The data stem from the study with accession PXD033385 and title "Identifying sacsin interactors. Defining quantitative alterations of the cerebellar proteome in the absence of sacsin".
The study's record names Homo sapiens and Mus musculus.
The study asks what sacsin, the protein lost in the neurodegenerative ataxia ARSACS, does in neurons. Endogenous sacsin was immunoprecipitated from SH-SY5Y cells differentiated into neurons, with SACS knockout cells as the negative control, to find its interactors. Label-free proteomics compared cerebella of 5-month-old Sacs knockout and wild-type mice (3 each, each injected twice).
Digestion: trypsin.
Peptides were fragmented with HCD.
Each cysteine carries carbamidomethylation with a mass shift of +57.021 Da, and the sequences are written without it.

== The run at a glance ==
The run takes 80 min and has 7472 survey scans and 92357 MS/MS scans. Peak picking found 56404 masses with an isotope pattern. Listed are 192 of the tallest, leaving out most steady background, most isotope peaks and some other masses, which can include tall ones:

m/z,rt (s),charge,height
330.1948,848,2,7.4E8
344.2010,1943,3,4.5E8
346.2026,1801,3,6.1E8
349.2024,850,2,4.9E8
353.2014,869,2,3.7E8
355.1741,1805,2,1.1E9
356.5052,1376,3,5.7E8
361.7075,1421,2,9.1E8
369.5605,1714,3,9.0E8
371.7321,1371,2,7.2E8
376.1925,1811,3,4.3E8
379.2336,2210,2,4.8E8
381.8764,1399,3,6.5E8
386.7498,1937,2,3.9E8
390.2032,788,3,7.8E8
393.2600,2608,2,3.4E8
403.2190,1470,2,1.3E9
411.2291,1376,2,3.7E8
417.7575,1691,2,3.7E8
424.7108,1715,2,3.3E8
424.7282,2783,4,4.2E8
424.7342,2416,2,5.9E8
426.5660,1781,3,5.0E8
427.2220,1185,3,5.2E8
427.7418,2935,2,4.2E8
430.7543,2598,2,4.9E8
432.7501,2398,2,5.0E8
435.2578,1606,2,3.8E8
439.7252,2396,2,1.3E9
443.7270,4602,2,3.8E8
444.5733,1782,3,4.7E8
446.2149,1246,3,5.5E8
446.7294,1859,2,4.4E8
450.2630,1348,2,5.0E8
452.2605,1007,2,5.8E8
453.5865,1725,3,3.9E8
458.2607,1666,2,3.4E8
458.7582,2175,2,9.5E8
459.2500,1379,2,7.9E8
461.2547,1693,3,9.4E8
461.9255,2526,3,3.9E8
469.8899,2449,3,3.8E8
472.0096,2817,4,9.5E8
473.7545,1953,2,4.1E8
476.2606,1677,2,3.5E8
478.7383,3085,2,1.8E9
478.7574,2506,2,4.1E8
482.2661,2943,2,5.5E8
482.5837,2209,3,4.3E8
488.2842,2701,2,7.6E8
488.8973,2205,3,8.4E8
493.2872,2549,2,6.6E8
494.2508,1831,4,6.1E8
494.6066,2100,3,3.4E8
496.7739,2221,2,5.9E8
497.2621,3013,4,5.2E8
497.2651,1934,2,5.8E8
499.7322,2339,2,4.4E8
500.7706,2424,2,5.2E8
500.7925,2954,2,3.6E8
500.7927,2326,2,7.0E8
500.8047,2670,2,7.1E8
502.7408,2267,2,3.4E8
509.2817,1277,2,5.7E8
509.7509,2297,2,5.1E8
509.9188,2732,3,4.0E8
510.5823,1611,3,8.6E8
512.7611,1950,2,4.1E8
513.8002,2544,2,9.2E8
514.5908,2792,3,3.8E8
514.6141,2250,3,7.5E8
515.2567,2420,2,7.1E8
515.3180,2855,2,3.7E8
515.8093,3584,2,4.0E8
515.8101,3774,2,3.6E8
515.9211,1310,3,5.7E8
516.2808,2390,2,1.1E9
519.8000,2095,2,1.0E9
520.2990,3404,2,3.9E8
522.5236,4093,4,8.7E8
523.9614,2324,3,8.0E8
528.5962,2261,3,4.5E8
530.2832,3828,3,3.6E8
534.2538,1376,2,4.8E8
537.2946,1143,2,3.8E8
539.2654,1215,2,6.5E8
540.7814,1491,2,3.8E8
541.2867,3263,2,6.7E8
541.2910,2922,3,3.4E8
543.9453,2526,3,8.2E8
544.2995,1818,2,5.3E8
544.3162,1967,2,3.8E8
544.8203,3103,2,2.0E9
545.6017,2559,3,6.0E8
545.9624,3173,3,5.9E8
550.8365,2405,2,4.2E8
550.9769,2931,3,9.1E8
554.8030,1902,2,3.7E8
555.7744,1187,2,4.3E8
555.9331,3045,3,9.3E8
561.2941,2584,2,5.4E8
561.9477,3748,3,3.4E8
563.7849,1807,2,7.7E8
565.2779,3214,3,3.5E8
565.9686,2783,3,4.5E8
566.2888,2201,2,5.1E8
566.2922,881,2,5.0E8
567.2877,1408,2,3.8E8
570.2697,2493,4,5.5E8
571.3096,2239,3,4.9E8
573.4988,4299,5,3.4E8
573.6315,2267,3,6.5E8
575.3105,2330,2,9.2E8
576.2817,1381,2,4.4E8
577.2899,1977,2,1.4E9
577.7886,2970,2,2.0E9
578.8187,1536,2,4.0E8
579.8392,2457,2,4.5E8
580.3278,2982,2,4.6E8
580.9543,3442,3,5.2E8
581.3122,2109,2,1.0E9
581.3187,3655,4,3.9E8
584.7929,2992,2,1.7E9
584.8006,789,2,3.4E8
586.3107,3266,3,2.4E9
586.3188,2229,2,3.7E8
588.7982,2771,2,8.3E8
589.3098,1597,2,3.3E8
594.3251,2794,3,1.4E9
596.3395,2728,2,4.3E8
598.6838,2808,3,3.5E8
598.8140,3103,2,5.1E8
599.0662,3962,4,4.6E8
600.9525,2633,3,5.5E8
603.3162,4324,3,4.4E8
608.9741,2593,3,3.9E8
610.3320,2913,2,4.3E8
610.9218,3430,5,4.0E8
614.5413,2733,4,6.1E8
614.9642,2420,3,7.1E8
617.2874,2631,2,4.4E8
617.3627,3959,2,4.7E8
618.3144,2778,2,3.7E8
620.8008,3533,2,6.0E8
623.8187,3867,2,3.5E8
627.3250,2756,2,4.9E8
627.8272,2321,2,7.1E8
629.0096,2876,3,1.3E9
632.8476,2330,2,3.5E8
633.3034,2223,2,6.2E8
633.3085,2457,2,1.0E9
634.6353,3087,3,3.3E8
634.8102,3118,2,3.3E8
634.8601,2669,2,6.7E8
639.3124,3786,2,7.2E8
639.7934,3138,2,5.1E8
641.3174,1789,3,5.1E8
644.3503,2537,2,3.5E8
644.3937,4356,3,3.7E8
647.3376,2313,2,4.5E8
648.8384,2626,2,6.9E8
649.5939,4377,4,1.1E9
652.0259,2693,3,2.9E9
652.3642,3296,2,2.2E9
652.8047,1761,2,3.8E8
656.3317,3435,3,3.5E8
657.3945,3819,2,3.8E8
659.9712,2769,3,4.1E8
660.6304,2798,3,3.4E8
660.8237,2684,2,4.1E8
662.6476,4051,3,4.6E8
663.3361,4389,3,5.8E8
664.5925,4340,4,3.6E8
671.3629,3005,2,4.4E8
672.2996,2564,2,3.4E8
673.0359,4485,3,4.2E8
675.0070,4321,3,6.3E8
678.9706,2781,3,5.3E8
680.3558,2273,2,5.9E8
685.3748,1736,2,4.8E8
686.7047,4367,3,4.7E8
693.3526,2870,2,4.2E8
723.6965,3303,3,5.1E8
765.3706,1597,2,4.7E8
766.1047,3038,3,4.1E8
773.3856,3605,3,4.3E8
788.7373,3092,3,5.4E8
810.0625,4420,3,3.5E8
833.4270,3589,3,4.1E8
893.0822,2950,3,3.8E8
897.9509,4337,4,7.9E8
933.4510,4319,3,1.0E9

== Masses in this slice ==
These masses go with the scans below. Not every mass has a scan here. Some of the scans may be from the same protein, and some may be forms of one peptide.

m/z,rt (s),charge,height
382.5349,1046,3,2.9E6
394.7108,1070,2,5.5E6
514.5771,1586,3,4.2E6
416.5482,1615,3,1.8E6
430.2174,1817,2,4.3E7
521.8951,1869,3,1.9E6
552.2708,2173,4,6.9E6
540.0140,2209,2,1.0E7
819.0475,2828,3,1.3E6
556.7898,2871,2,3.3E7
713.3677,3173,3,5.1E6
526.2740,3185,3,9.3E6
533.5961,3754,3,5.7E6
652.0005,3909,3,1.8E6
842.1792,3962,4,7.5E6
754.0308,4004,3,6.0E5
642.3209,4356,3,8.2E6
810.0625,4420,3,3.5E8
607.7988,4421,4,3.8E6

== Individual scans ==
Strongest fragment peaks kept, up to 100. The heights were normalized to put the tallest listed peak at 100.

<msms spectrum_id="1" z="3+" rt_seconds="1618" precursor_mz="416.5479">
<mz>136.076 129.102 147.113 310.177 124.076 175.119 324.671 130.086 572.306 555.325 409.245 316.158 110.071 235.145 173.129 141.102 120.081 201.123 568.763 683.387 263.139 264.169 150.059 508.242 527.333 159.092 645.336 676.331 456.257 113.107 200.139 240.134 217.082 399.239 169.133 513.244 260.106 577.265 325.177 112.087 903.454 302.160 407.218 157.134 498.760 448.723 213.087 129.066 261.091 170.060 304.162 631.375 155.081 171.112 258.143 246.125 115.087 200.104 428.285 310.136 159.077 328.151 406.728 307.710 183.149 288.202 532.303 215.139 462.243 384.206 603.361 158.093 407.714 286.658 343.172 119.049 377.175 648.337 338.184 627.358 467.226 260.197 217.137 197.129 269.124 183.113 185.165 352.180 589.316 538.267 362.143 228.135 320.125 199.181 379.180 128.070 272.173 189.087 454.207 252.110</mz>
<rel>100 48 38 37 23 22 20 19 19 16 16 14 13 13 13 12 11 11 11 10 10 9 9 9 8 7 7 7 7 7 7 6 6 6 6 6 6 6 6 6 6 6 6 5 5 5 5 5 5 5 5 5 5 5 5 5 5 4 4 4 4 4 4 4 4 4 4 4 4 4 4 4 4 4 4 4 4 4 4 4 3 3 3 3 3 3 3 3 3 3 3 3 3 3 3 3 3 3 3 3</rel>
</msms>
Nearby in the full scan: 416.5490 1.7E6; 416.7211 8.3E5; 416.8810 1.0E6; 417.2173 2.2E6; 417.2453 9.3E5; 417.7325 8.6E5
Peak labels: y1 +K = 147.113 | y2 +Y = 310.177 | y3 +V = 409.245 | y4 +Y = 572.306 | y4 2+ = 286.658 | y7 +YS(-18.01)V = 903.454 | b2 +KE = 258.143 | b4 +SY = 508.242 | b5 +S(-18.01) = 577.265 | b6 +V = 676.331 | y1-H2O = 129.102 | y1-NH3 = 130.086 | b2-H2O = 240.134 | b3-NH3 = 328.151 | a6 = 648.337 | internal SYS(-18.01) = 320.125 | imm(Y) = 136.076
Proposed sequence: KESYS(-18.01)VYVYK, highly likely, 85% or anything else, less likely, 15%

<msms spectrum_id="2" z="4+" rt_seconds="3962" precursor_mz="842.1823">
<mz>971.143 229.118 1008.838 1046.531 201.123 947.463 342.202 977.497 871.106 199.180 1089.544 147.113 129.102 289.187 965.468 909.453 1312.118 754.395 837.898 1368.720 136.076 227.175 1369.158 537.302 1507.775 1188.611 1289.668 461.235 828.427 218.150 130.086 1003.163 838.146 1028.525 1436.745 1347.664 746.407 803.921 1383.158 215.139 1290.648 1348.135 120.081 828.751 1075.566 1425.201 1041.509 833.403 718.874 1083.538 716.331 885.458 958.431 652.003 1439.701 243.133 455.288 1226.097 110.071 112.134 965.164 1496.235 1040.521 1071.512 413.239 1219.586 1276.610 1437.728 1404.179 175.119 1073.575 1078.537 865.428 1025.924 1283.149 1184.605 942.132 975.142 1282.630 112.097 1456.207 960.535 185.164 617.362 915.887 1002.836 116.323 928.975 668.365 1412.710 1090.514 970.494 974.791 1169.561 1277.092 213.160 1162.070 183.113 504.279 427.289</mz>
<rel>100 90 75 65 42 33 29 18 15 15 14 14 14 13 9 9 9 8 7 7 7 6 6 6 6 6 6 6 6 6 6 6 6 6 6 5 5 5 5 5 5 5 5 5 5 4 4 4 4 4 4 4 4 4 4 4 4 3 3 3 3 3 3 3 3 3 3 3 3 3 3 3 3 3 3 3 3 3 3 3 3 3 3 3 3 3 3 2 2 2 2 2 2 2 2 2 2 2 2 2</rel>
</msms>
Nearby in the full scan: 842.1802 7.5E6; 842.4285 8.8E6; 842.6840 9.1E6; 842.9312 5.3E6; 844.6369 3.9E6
Peak labels: y1 +K = 147.113 | y2 +A = 218.150 | y3 +A = 289.187 | y5 +GD = 461.235 | y10 2+ = 537.302 | y11 +D = 1188.611 | y12 +T = 1289.668 | y13 +F = 1436.745 | y13 2+ = 718.874 | y14 +A = 1507.775 | y14 2+ = 754.395 | y15 2+ +V = 803.921 | y16 2+ +Y = 885.458 | y17 2+ +S = 928.975 | y18 2+ +P = 977.497 | y18 3+ = 652.003 | y20 2+ +TT = 1078.537 | y23 3+ +GNR = 828.427 | y24 3+ +Q = 871.106 | y25 3+ +D = 909.453 | y26 3+ +N = 947.463 | y27 2+ +A = 1456.207 | y27 3+ = 971.143 | y28 3+ +I = 1008.838 | y29 3+ +I = 1046.531 | b2 +VE = 229.118 | b3 +I = 342.202 | b4 +I = 455.288 | b13 = 1412.710 | b20 2+ = 1089.544 | y1-H2O = 129.102 | y1-NH3 = 130.086 | a2 = 201.123 | a4 = 427.289 | internal II-CO = 199.180 | internal EI-CO = 215.139 | internal II = 227.175 | internal EI = 243.133 | imm(F) = 120.081 | imm(Y) = 136.076
Proposed sequence: VEIIANDQGNRTTPSYVAFTDTERLIGDAAK, almost certain, 99%

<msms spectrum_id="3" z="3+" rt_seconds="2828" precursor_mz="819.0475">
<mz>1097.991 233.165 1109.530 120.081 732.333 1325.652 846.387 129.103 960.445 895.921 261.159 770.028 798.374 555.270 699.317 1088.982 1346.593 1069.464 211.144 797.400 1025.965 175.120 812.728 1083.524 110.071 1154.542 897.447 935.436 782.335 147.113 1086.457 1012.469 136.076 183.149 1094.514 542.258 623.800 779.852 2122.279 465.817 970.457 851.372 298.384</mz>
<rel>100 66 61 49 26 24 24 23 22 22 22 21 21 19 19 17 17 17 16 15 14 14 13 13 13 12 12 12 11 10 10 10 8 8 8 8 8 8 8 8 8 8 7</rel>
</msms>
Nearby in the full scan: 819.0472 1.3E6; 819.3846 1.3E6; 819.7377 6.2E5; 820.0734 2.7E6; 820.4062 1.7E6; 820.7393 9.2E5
Peak labels: y1 +R = 175.120 | y5 = 699.317 | y6 +V = 798.374 | y7 +V = 897.447 | y8 +D = 1012.469 | y9 +P = 1109.530 | y9 2+ = 555.270 | y10 2+ +H = 623.800 | y13 2+ +SDD = 782.335 | y14 2+ +K = 846.387 | y15 2+ +V = 895.921 | y17 2+ +ME = 1025.965 | y18 2+ +S = 1069.464 | y19 2+ +G = 1097.991 | y19 3+ = 732.333 | y20 2+ +L = 1154.542 | y20 3+ = 770.028 | b2 +FL = 261.159 | b10 = 1094.514 | b12 +DH = 1346.593 | b14 2+ +PD = 779.852 | b17 2+ +VVY = 960.445 | y19-H2O 2+ = 1088.982 | a2 = 233.165 | imm(H) = 110.071 | imm(F) = 120.081 | imm(Y) = 136.076
Proposed sequence: FLGSMEVKSDDHPDVVYETMR, almost certain, 99%

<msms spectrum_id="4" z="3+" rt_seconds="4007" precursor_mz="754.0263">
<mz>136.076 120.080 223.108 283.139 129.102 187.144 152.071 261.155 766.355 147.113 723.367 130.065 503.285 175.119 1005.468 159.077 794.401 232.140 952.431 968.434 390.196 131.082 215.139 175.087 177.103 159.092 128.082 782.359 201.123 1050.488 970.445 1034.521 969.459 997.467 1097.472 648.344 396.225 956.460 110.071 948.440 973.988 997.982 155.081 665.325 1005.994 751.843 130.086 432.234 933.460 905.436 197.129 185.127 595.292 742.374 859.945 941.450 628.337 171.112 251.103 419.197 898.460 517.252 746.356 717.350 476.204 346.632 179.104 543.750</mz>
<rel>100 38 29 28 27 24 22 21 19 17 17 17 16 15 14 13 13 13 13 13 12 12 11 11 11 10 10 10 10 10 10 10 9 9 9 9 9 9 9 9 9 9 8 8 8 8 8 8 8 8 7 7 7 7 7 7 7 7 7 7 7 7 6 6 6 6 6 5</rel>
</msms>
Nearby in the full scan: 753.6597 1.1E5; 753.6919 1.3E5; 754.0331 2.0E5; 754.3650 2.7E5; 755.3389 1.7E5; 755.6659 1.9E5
Peak labels: y1 +R = 175.119 | y3 +WA = 432.234 | y4 +Y = 595.292 | y6 +GN = 766.355 | y7 +W(+15.99) = 968.434 | y8 +E = 1097.472 | y15 2+ = 941.450 | y16 2+ +Q = 1005.468 | b2 +SY = 251.103 | b5 +QLR = 648.344 | b9 = 1050.488 | y7-NH3 2+ = 476.204 | a2 = 223.108 | imm(Y) = 136.076 | imm(W) = 159.092
Proposed sequence: SYQLRP(+15.99)GTMIEW(+15.99)GNYWAR, about even, 45% or SYQLRPGTM(+15.99)IEW(+15.99)GNYWAR, less likely, 25% or anything else, less likely, 30%
Too few site-determining ions to place the modification firmly.

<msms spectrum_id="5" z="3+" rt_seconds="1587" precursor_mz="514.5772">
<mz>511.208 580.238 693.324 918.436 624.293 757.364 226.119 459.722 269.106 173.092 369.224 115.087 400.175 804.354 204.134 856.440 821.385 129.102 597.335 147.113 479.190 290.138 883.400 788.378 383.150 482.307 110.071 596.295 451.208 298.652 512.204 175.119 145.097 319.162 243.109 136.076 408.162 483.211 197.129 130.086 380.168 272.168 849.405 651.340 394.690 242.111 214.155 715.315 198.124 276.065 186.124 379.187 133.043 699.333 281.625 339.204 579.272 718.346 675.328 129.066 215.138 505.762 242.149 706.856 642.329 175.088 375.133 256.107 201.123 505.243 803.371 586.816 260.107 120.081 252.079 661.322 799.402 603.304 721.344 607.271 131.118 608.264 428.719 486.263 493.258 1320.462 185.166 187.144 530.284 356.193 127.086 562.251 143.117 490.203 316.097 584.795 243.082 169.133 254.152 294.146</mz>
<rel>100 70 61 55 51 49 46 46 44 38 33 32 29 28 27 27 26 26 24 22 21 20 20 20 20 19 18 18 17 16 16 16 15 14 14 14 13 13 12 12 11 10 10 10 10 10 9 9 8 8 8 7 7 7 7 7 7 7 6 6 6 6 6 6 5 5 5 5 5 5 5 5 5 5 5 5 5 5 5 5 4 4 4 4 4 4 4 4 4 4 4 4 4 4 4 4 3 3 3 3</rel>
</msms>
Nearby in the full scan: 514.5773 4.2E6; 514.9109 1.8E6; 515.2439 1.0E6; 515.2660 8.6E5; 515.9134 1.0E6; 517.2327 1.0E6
Peak labels: y1 +K = 147.113 | y2 +G = 204.134 | y3 +D = 319.162 | y4 +C = 479.190 | y5 +T = 580.238 | y6 +I = 693.324 | y7 +Q = 821.385 | y8 +P = 918.436 | y8 2+ = 459.722 | b2 +MH = 269.106 | b3 +N = 383.150 | b4 +Q = 511.208 | b4 2+ = 256.107 | b5 +I = 624.293 | b6 +P = 721.344 | b7 +Q = 849.405 | y1-H2O = 129.102 | y1-NH3 = 130.086 | y2-H2O = 186.124 | y7-H2O = 803.371 | y7-NH3 = 804.354 | y8-NH3 2+ = 451.208 | b5-NH3 = 607.271 | a4 = 483.211 | a5 = 596.295 | internal IT-CO = 187.144 | internal IT-H2O = 197.129 | internal PQ-CO = 198.124 | internal QI-CO = 214.155 | internal IT = 215.138 | internal PQ = 226.119 | internal QI = 242.149 | internal NQ = 243.109 | internal CD = 276.065 | internal QIP = 339.204 | internal NQI = 356.193 | internal HNQ = 380.168 | imm(H) = 110.071 | imm(C(cam)) = 133.043
Proposed sequence: MHNQIPQITCDGK, almost certain, 99%
Probably co-isolated: TAVCDIPPR [z=2] - b2 = 173.092 | y1 = 175.119 | y3 = 369.224 | y4 = 482.307 | y5 = 597.335 | y6 = 757.364 | y7 = 856.440

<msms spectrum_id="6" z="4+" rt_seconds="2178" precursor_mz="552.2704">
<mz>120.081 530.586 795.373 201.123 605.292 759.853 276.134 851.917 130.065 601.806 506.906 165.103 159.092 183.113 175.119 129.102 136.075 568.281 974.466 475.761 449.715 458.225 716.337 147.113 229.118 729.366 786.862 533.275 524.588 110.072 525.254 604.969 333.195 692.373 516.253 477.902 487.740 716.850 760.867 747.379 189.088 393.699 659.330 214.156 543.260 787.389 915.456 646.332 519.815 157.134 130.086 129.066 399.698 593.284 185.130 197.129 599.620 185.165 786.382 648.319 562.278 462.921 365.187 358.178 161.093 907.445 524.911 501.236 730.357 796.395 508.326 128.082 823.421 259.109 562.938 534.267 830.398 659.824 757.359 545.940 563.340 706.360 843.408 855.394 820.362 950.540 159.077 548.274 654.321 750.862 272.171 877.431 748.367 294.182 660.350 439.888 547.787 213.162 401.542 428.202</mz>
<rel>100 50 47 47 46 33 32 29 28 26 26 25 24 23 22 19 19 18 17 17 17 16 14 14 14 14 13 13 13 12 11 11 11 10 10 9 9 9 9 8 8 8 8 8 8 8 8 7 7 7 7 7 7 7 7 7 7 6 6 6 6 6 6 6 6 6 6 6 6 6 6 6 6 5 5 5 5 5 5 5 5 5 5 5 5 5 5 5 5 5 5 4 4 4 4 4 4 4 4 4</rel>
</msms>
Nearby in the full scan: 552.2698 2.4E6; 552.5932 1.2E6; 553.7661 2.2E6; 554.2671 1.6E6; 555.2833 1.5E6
Peak labels: y1 +R = 175.119 | y8 2+ = 475.761 | y9 2+ +D = 533.275 | y10 2+ +H = 601.806 | y10 3+ = 401.542 | y12 2+ +ND = 716.337 | y13 2+ +S = 759.853 | y13 3+ = 506.906 | y14 2+ +A = 795.373 | y14 3+ = 530.586 | y15 2+ +I = 851.917 | y15 3+ = 568.281 | b2 +EV = 229.118 | y10-NH3 2+ = 593.284 | y14-NH3 2+ = 786.862 | y15-NH3 2+ = 843.408 | b3-H2O = 358.178 | a2 = 201.123 | internal IA-CO = 157.134 | internal AS = 159.077 | internal IA = 185.130 | internal FQ = 276.134 | imm(H) = 110.072 | imm(F) = 120.081 | imm(Y) = 136.075
Proposed sequence: EVFQIASNDHDAAINRYSR, almost certain, 99%

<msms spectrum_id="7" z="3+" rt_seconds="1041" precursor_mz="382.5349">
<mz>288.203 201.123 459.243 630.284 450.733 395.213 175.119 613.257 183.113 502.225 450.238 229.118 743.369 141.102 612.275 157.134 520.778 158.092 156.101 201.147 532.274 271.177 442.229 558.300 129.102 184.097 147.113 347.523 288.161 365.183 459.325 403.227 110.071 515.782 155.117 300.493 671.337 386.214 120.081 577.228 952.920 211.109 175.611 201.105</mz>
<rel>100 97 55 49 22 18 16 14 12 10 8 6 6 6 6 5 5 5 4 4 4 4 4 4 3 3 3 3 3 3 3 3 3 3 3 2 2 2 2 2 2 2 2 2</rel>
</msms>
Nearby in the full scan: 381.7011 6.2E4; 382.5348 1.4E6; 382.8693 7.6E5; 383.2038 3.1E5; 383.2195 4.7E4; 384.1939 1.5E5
Peak labels: y1 +R = 175.119 | y2 +I = 288.203 | y3 +D = 403.227 | y4 +E = 532.274 | y6 2+ +TR = 395.213 | y7 2+ +Q = 459.243 | y8 2+ +L = 515.782 | b2 +DL = 229.118 | b6 = 743.369 | y1-NH3 = 158.092 | y2-NH3 = 271.177 | y5-NH3 = 671.337 | y6-H2O 2+ = 386.214 | y7-H2O 2+ = 450.238 | y7-NH3 2+ = 450.733 | b2-H2O = 211.109 | a2 = 201.123 | internal TRED = 502.225
Proposed sequence: DLQTREDIR, almost certain, 99%

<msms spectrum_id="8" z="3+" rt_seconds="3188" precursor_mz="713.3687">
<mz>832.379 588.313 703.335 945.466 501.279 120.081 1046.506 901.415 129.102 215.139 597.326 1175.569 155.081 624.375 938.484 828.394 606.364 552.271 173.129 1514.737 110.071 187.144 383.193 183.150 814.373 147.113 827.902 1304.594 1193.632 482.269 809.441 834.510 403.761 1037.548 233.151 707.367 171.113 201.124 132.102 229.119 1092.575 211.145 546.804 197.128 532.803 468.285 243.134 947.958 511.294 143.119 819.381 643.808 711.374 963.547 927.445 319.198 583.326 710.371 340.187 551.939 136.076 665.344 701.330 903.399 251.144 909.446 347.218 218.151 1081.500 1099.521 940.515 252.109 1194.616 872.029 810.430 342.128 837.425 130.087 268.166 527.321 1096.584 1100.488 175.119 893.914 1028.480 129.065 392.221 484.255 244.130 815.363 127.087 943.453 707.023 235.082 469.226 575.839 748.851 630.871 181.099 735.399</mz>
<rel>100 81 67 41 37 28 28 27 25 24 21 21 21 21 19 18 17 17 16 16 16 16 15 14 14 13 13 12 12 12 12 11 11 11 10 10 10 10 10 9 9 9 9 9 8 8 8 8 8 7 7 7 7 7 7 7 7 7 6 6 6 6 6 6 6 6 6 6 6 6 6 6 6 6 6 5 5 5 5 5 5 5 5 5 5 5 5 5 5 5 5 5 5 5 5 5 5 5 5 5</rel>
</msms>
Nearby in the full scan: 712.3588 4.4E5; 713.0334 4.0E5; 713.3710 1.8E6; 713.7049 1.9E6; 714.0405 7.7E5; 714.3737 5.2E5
Peak labels: y1 +R = 175.119 | y4 +PQT = 501.279 | y4 2+ = 251.144 | y5 +S = 588.313 | y6 +D = 703.335 | y7 +E = 832.379 | y8 +L = 945.466 | y9 +T = 1046.506 | y10 +E = 1175.569 | y11 +E = 1304.594 | y13 +PI = 1514.737 | b2 +PG = 155.081 | b3 +I = 268.166 | b4 +D = 383.193 | b5 +K = 511.294 | b6 +L = 624.375 | b8 +PI = 834.510 | b9 +E = 963.547 | b10 +E = 1092.575 | b10 2+ = 546.804 | b11 +T = 1193.632 | b11 2+ = 597.326 | y4-NH3 = 484.255 | y7-H2O = 814.373 | y7-NH3 = 815.363 | y8-H2O = 927.445 | y11-H2O 2+ = 643.808 | y13-H2O 2+ = 748.851 | b6-H2O = 606.364 | a2 = 127.087 | prec-H2O 3+ = 707.367 | internal GI-CO = 143.119 | internal GI = 171.113 | internal LP-CO = 183.150 | internal TL-CO = 187.144 | internal TL-H2O = 197.128 | internal ID-CO = 201.124 | internal LP = 211.145 | internal TL = 215.139 | internal ID = 229.119 | internal IE = 243.134 | internal DK = 244.130 | internal PIE = 340.187
Proposed sequence: PGIDKLPIEETLEDSPQTR, almost certain, 99%

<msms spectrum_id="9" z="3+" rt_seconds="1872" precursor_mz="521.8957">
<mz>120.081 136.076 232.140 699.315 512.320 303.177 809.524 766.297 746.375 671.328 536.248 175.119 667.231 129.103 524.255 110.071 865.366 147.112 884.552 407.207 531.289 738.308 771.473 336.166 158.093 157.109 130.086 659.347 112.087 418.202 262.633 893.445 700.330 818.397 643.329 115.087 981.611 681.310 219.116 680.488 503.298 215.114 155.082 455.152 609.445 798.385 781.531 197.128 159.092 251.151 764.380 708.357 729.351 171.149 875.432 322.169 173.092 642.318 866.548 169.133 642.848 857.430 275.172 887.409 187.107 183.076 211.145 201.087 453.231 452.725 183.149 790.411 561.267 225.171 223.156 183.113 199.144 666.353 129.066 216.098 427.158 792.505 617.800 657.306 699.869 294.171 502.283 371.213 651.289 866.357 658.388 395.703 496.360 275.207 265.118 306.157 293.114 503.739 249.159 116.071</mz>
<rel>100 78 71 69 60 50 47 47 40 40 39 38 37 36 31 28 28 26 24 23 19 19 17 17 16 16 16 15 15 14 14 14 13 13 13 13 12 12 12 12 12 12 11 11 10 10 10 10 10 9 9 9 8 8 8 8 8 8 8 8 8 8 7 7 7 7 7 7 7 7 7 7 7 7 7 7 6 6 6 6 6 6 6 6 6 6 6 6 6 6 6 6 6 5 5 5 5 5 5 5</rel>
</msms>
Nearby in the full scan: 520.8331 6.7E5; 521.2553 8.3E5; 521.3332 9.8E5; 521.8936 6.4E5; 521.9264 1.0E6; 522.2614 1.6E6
Compared with scan 3, this peptide measures about 891.46 Da lighter. The peaks in common include scan 3's y1, y5 and y6.
Peak labels: y1 +R = 175.119 | y2 +M = 306.157 | y3 +T = 407.207 | y4 +E = 536.248 | y5 +Y = 699.315 | y6 +V = 798.385 | y11 2+ = 681.310 | b4 = 455.152 | b6 +PD = 667.231 | b7 +V = 766.297 | b8 +V = 865.366 | y1-H2O = 157.109 | y1-NH3 = 158.093 | a4 = 427.158 | a7 = 738.308 | imm(H) = 110.071 | imm(R-NH3) = 112.087 | imm(Y) = 136.076
Proposed sequence: SDDHPDVVYETMR, almost certain, 99%

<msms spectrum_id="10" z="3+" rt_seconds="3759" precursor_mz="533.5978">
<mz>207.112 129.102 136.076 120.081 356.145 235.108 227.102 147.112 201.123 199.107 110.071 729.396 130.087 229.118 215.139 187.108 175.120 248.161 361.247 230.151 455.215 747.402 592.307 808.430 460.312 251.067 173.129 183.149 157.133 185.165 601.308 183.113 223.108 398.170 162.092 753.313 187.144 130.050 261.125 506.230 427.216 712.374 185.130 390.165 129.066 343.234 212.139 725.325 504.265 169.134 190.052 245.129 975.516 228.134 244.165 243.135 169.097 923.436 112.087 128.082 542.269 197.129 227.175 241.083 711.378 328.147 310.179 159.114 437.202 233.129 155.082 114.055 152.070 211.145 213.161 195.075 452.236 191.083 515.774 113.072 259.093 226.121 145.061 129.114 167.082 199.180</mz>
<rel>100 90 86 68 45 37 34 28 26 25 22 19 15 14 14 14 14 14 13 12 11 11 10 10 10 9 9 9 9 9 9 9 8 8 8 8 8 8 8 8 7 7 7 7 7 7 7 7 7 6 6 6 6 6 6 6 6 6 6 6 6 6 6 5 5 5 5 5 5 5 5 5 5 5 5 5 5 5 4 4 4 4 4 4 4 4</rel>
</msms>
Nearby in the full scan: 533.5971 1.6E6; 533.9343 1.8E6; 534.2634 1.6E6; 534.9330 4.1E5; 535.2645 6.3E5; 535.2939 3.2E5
Peak labels: y1 +K = 147.112 | y2 +T = 248.161 | y3 +L = 361.247 | y4 +V = 460.312 | y7 +S(-18.01)SM = 747.402 | y9 +EV = 975.516 | y11 2+ +PE = 601.308 | b2 +SF = 235.108 | b3 +Y = 398.170 | b6 +PEE = 753.313 | y1-H2O = 129.102 | y1-NH3 = 130.087 | y2-H2O = 230.151 | y3-H2O = 343.234 | y7-H2O = 729.396 | y11-H2O 2+ = 592.307 | a2 = 207.112 | internal VS(-18.01) = 169.097 | internal VL-CO = 185.165 | internal LT-CO = 187.144 | internal LT-H2O = 197.129 | internal PE-CO = 199.107 | internal EV-CO = 201.123 | internal VL = 213.161 | internal LT = 215.139 | internal PE = 227.102 | internal EV = 229.118 | internal YP-CO = 233.129 | internal EE-H2O = 241.083 | internal EE = 259.093 | internal YP = 261.125 | internal PEE = 356.145 | internal YPE = 390.165 | internal PEEV = 455.215 | imm(F) = 120.081 | imm(Y) = 136.076
Proposed sequence: SFYPEEVS(-18.01)SMVLTK, about even, 45% or SFYPEEVSS(-18.01)MVLTK, about even, 45% or anything else, less likely, 10%
Too few site-determining ions to place the modification firmly.

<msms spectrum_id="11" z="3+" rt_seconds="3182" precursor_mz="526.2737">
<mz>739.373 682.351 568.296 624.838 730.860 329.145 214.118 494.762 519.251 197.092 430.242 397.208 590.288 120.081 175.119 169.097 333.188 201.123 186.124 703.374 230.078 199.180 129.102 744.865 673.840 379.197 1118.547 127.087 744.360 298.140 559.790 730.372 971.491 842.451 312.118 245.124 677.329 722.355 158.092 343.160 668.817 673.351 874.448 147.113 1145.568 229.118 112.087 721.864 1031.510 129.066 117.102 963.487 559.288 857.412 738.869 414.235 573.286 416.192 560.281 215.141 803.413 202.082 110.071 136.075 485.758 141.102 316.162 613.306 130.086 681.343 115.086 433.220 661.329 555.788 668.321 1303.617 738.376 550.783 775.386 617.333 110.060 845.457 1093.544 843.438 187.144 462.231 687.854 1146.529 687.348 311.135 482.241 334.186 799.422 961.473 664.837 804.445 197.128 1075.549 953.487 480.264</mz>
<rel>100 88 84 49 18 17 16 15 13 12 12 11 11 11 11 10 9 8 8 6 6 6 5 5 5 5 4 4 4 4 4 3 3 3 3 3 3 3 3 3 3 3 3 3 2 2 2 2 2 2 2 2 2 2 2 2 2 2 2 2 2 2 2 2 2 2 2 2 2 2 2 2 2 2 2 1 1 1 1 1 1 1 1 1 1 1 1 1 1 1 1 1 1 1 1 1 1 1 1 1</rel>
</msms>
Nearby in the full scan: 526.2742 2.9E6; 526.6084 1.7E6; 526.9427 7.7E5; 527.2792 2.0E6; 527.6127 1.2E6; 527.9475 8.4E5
Peak labels: y1 +R = 175.119 | y3 +AS = 333.188 | y4 +E = 462.231 | y5 +G = 519.251 | y6 +A = 590.288 | y7 +I = 703.374 | y8 2+ +R = 430.242 | y9 2+ +E = 494.762 | y10 2+ +F = 568.296 | y11 2+ +I = 624.838 | y12 2+ +D = 682.351 | y13 2+ +N = 739.373 | b2 +VN = 214.118 | b3 +D = 329.145 | b7 = 874.448 | y1-NH3 = 158.092 | y2-NH3 = 245.124 | y3-NH3 = 316.162 | y8-NH3 = 842.451 | y9-NH3 = 971.491 | y10-H2O 2+ = 559.288 | y12-H2O 2+ = 673.351 | y12-NH3 2+ = 673.840 | y13-H2O 2+ = 730.372 | y13-NH3 2+ = 730.860 | b2-NH3 = 197.092 | b3-H2O = 311.135 | b3-NH3 = 312.118 | b7-NH3 = 857.412 | b8-NH3 2+ = 485.758 | a2 = 186.124 | internal AG = 129.066 | internal DI-CO = 201.123 | internal ND-CO = 202.082 | internal DI = 229.118 | internal ND = 230.078 | internal NDI = 343.160 | internal FER = 433.220 | imm(R-NH3) = 112.087 | imm(F) = 120.081
Proposed sequence: VNDIFERIAGEASR, almost certain, 99%

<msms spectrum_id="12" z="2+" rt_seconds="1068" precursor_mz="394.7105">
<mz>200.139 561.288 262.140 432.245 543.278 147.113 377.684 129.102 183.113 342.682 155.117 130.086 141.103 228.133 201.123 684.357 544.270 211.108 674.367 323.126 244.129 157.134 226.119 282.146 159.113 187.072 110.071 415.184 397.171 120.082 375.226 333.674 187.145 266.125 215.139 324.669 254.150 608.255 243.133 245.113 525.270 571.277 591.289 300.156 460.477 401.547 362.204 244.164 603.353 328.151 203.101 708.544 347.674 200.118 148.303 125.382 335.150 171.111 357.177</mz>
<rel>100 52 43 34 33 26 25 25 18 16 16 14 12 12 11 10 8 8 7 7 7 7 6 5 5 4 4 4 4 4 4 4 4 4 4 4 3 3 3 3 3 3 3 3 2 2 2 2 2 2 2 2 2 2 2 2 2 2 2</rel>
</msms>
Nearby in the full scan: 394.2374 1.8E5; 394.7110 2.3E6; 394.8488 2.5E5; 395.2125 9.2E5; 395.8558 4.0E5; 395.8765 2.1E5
Peak labels: y1 +K = 147.113 | y2 +D = 262.140 | y3 +I = 375.226 | y4 +G = 432.245 | y5 +E = 561.288 | y6 +I = 674.367 | b2 +NI = 228.133 | b3 +E = 357.177 | y1-H2O = 129.102 | y1-NH3 = 130.086 | y2-H2O = 244.129 | y2-NH3 = 245.113 | y5-H2O = 543.278 | b2-NH3 = 211.108 | b4-NH3 = 397.171 | a2 = 200.139 | internal GI = 171.111 | internal EG = 187.072 | internal IE-CO = 215.139 | internal IE = 243.133 | internal IEG-H2O = 282.146 | internal IEG = 300.156 | internal EGID = 415.184
Proposed sequence: NIEGIDK, highly likely, 95%

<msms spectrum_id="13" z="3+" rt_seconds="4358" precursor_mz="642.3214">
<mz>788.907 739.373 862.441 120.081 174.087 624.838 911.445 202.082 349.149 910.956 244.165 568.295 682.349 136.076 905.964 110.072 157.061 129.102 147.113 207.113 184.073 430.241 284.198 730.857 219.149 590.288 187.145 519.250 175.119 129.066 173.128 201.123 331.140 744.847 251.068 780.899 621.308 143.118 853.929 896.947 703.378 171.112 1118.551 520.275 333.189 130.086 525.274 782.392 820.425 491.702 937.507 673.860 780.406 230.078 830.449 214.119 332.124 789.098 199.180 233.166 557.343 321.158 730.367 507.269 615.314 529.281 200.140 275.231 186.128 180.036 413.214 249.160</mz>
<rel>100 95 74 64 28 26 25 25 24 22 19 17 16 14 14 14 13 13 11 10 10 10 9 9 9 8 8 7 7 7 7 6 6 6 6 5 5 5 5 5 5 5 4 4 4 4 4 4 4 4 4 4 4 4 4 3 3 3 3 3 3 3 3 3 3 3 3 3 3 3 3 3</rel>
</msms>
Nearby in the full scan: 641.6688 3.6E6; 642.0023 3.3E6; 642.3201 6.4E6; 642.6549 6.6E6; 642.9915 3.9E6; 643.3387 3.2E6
Compared with scan 11, the neutral mass is about 348.14 Da heavier. Recurring here: scan 11's y5, y6, y7, y8 2+, y10 2+, y11 2+, y12 2+ and y13 2+.
Peak labels: y1 +R = 175.119 | y3 +AS = 333.189 | y5 +GE = 519.250 | y6 +A = 590.288 | y7 +I = 703.378 | y8 2+ +R = 430.241 | y10 2+ +FE = 568.295 | y11 2+ +I = 624.838 | y12 2+ +D = 682.349 | y13 2+ +N = 739.373 | y14 2+ +V = 788.907 | y15 2+ +F = 862.441 | y16 2+ +S = 905.964 | b2 +NS = 202.082 | b3 +F = 349.149 | y10-NH3 = 1118.551 | y13-H2O 2+ = 730.367 | y13-NH3 2+ = 730.857 | y15-NH3 2+ = 853.929 | y16-H2O 2+ = 896.947 | b2-H2O = 184.073 | b3-H2O = 331.140 | b3-NH3 = 332.124 | a2 = 174.087 | a3 = 321.158 | internal AG = 129.066 | internal VN = 214.119 | internal ND = 230.078 | imm(F) = 120.081
Proposed sequence: NSFVNDIFERIAGEASR, almost certain, 99%

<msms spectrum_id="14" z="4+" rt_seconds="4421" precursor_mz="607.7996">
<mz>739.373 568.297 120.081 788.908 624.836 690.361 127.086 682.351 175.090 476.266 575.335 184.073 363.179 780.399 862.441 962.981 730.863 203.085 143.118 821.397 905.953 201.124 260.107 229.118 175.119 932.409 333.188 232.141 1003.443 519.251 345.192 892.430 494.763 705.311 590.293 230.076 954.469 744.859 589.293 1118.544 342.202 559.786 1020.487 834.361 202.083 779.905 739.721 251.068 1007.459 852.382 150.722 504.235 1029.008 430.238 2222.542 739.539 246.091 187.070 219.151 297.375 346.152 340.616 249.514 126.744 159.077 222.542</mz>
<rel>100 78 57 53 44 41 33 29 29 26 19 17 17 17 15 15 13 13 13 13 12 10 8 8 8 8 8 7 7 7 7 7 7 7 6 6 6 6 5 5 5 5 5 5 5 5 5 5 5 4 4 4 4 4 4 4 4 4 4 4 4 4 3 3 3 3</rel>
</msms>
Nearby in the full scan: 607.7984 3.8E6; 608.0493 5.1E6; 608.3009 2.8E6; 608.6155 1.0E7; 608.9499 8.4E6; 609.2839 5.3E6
Against scan 13, the neutral mass is about 503.23 Da heavier. The peaks in common include that scan's y8 2+, y10 2+, y11 2+, y12 2+, y13 2+, y14 2+, y15 2+ and y16 2+. Shifted by that mass: that scan's b2 to 705.311 (b7 here), b3 to 852.382 (b8 here).
Peak labels: y1 +R = 175.119 | y3 +AS = 333.188 | y5 +GE = 519.251 | y6 +A = 590.293 | y8 2+ +RI = 430.238 | y9 2+ +E = 494.763 | y10 2+ +F = 568.297 | y11 2+ +I = 624.836 | y12 2+ +D = 682.351 | y13 2+ +N = 739.373 | y14 2+ +V = 788.908 | y15 2+ +F = 862.441 | y16 2+ +S = 905.953 | y17 2+ +N = 962.981 | b2 +AM = 203.085 | b3 +G = 260.107 | b5 +IM = 504.235 | b7 +NS = 705.311 | b8 +F = 852.382 | y10-NH3 = 1118.544 | y10-NH3 2+ = 559.786 | y13-NH3 2+ = 730.863 | y14-H2O 2+ = 779.905 | y14-NH3 2+ = 780.399 | y17-NH3 2+ = 954.469 | b8-H2O = 834.361 | a2 = 175.090 | internal AS = 159.077 | internal NS-H2O = 184.073 | internal GE = 187.070 | internal DI-CO = 201.124 | internal NS = 202.083 | internal DI = 229.118 | internal ND = 230.076 | internal MN = 246.091 | imm(F) = 120.081
Proposed sequence: AMGIMNSFVNDIFERIAGEASR, almost certain, 99%

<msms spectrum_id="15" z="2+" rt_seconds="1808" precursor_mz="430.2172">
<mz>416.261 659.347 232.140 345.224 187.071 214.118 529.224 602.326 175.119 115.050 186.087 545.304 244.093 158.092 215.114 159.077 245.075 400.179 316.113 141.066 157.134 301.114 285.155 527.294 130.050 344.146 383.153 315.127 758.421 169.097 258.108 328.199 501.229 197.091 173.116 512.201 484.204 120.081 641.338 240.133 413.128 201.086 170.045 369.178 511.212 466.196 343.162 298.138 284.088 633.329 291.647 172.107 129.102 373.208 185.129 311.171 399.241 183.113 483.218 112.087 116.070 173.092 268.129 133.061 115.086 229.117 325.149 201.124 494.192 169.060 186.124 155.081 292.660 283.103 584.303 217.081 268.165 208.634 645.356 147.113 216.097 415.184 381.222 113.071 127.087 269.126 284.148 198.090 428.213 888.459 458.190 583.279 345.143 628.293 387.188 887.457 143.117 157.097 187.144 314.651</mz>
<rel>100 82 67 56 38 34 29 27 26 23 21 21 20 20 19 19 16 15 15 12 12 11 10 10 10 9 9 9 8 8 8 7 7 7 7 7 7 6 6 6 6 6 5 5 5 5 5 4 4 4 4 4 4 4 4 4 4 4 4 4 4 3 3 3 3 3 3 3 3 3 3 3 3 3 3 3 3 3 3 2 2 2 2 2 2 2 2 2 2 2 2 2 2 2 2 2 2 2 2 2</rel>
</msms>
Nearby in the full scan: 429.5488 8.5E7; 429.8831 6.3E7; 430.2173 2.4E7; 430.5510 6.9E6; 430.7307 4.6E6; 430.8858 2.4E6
Peak labels: y1 +R = 175.119 | y2 +G = 232.140 | y3 +I = 345.224 | y6 +AEG = 602.326 | y7 +G = 659.347 | b2 +EA = 201.086 | b3 +G = 258.108 | b5 +AE = 458.190 | b7 +GI = 628.293 | y1-NH3 = 158.092 | y2-NH3 = 215.114 | y3-NH3 = 328.199 | y6-H2O 2+ = 292.660 | y7-H2O = 641.338 | a2 = 173.092 | imm(R-NH3) = 112.087
Proposed sequence: EAGAEGIGR, about even, 60% or anything else, about even, 40%
Probably co-isolated: VNADEVGGEALGR [z=3] - b2 = 214.118 | b3 = 285.155 | b4 = 400.179 | y4 = 416.261 | b5 = 529.224 | y5 = 545.304 | y9 = 887.457

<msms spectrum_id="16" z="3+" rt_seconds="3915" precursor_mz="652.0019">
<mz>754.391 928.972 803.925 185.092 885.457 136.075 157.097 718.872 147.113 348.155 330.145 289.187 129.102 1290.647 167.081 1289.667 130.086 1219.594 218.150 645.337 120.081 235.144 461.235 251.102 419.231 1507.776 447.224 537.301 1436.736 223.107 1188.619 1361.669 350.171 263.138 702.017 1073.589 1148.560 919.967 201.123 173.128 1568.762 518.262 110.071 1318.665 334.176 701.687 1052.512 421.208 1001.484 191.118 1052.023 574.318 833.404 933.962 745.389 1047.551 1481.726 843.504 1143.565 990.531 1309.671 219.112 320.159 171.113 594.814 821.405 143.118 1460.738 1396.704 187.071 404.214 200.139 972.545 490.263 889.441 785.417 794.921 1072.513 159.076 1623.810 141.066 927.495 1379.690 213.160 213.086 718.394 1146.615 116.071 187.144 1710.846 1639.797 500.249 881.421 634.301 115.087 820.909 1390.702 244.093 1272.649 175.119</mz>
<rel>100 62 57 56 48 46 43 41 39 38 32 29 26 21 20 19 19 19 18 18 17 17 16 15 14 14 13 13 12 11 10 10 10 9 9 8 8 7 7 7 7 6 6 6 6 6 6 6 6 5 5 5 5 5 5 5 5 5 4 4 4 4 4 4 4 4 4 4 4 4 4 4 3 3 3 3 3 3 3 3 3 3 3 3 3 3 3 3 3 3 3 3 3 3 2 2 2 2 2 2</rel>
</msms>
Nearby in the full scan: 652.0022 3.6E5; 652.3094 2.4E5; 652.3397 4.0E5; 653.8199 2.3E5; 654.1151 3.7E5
Relative to scan 2, the neutral mass is about 1411.72 Da lighter. Shared peaks include scan 2's y12, y13, y13 2+, y14, y14 2+, y15 2+, y16 2+ and y17 2+.
Peak labels: y1 +K = 147.113 | y2 +A = 218.150 | y3 +A = 289.187 | y4 +D = 404.214 | y5 +G = 461.235 | y6 +I = 574.318 | y8 +RL = 843.504 | y9 +E = 972.545 | y10 +T = 1073.589 | y10 2+ = 537.301 | y11 +D = 1188.619 | y11 2+ = 594.814 | y12 +T = 1289.667 | y12 2+ = 645.337 | y13 +F = 1436.736 | y13 2+ = 718.872 | y14 +A = 1507.776 | y14 2+ = 754.391 | y15 2+ +V = 803.925 | y16 2+ +Y = 885.457 | y17 2+ +S = 928.972 | b2 +PS = 185.092 | b3 +Y = 348.155 | b4 +V = 447.224 | b5 +A = 518.262 | b11 2+ = 634.301 | b15 2+ = 833.404 | y1-H2O = 129.102 | y1-NH3 = 130.086 | y2-H2O = 200.139 | y2-NH3 = 201.123 | y12-NH3 = 1272.649 | y14-H2O 2+ = 745.389 | y15-H2O 2+ = 794.921 | y17-H2O 2+ = 919.967 | b2-H2O = 167.081 | b3-H2O = 330.145 | b5-H2O = 500.249 | a2 = 157.097 | a3 = 320.159 | a4 = 419.231 | a5 = 490.263 | internal VA-CO = 143.118 | internal DA-CO = 159.076 | internal VA = 171.113 | internal DA = 187.071 | internal AF-CO = 191.118 | internal AF = 219.112 | internal SY-CO = 223.107 | internal YV-CO = 235.144 | internal GDA = 244.093 | internal SY = 251.102 | internal YV = 263.138 | internal YVA = 334.176 | internal SYV = 350.171 | internal SYVA = 421.208 | imm(F) = 120.081 | imm(Y) = 136.075
Proposed sequence: PSYVAFTDTERLIGDAAK, almost certain, 99%

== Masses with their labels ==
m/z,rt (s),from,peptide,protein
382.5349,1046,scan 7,DLQTREDIR,Nipsnap2
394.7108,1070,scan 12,NIEGIDK,Ppp1r7
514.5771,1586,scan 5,MHNQIPQITCDGK,Ddx1
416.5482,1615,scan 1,KESYS(-18.01)VYVYK,H2bc4 (or a close relative)
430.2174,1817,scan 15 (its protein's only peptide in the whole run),EAGAEGIGR (uncertain),"FRMPD2, if the peptide is right (rests on one peptide)"
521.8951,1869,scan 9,SDDHPDVVYETMR,Appl1
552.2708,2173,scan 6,EVFQIASNDHDAAINRYSR,Appl1
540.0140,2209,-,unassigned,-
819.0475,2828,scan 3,FLGSMEVKSDDHPDVVYETMR,Appl1
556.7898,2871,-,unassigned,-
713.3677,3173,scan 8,PGIDKLPIEETLEDSPQTR,Appl1
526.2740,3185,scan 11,VNDIFERIAGEASR,H2bc4 (or a close relative)
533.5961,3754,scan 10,SFYPEEVS(-18.01)SMVLTK (site uncertain),Hspa8
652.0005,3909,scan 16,PSYVAFTDTERLIGDAAK,Hspa8 (or a close relative)
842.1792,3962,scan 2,VEIIANDQGNRTTPSYVAFTDTERLIGDAAK,Hspa8 (or a close relative)
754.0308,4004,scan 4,SYQLRP(+15.99)GTMIEW(+15.99)GNYWAR (only a guess),"Nipsnap2, if the peptide is right"
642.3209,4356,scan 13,NSFVNDIFERIAGEASR,H2bc4 (or a close relative)
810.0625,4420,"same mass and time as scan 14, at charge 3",AMGIMNSFVNDIFERIAGEASR,H2bc4 (or a close relative)
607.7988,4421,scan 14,AMGIMNSFVNDIFERIAGEASR,H2bc4 (or a close relative)

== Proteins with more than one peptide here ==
- Scans 1, 11, 13 and 14: 4 peptides of Histone H2B type 1-C/E/G (H2bc4, Q6ZWY9). These scans cover residues 35-44 and 59-80 of its 126 residues. Each could also come from a close relative.
- Scans 2, 10 and 16: 3 peptides of Heat shock cognate 71 kDa protein (Hspa8, P63017). These scans cover residues 26-56 and 113-126 of its 646 residues. 2 of the peptides could also come from a close relative.
- Scans 3, 6, 8 and 9: 4 peptides of DCC-interacting protein 13-alpha (Appl1, Q8K3H0). These scans cover residues 2-20, 131-149 and 505-525 of its 707 residues.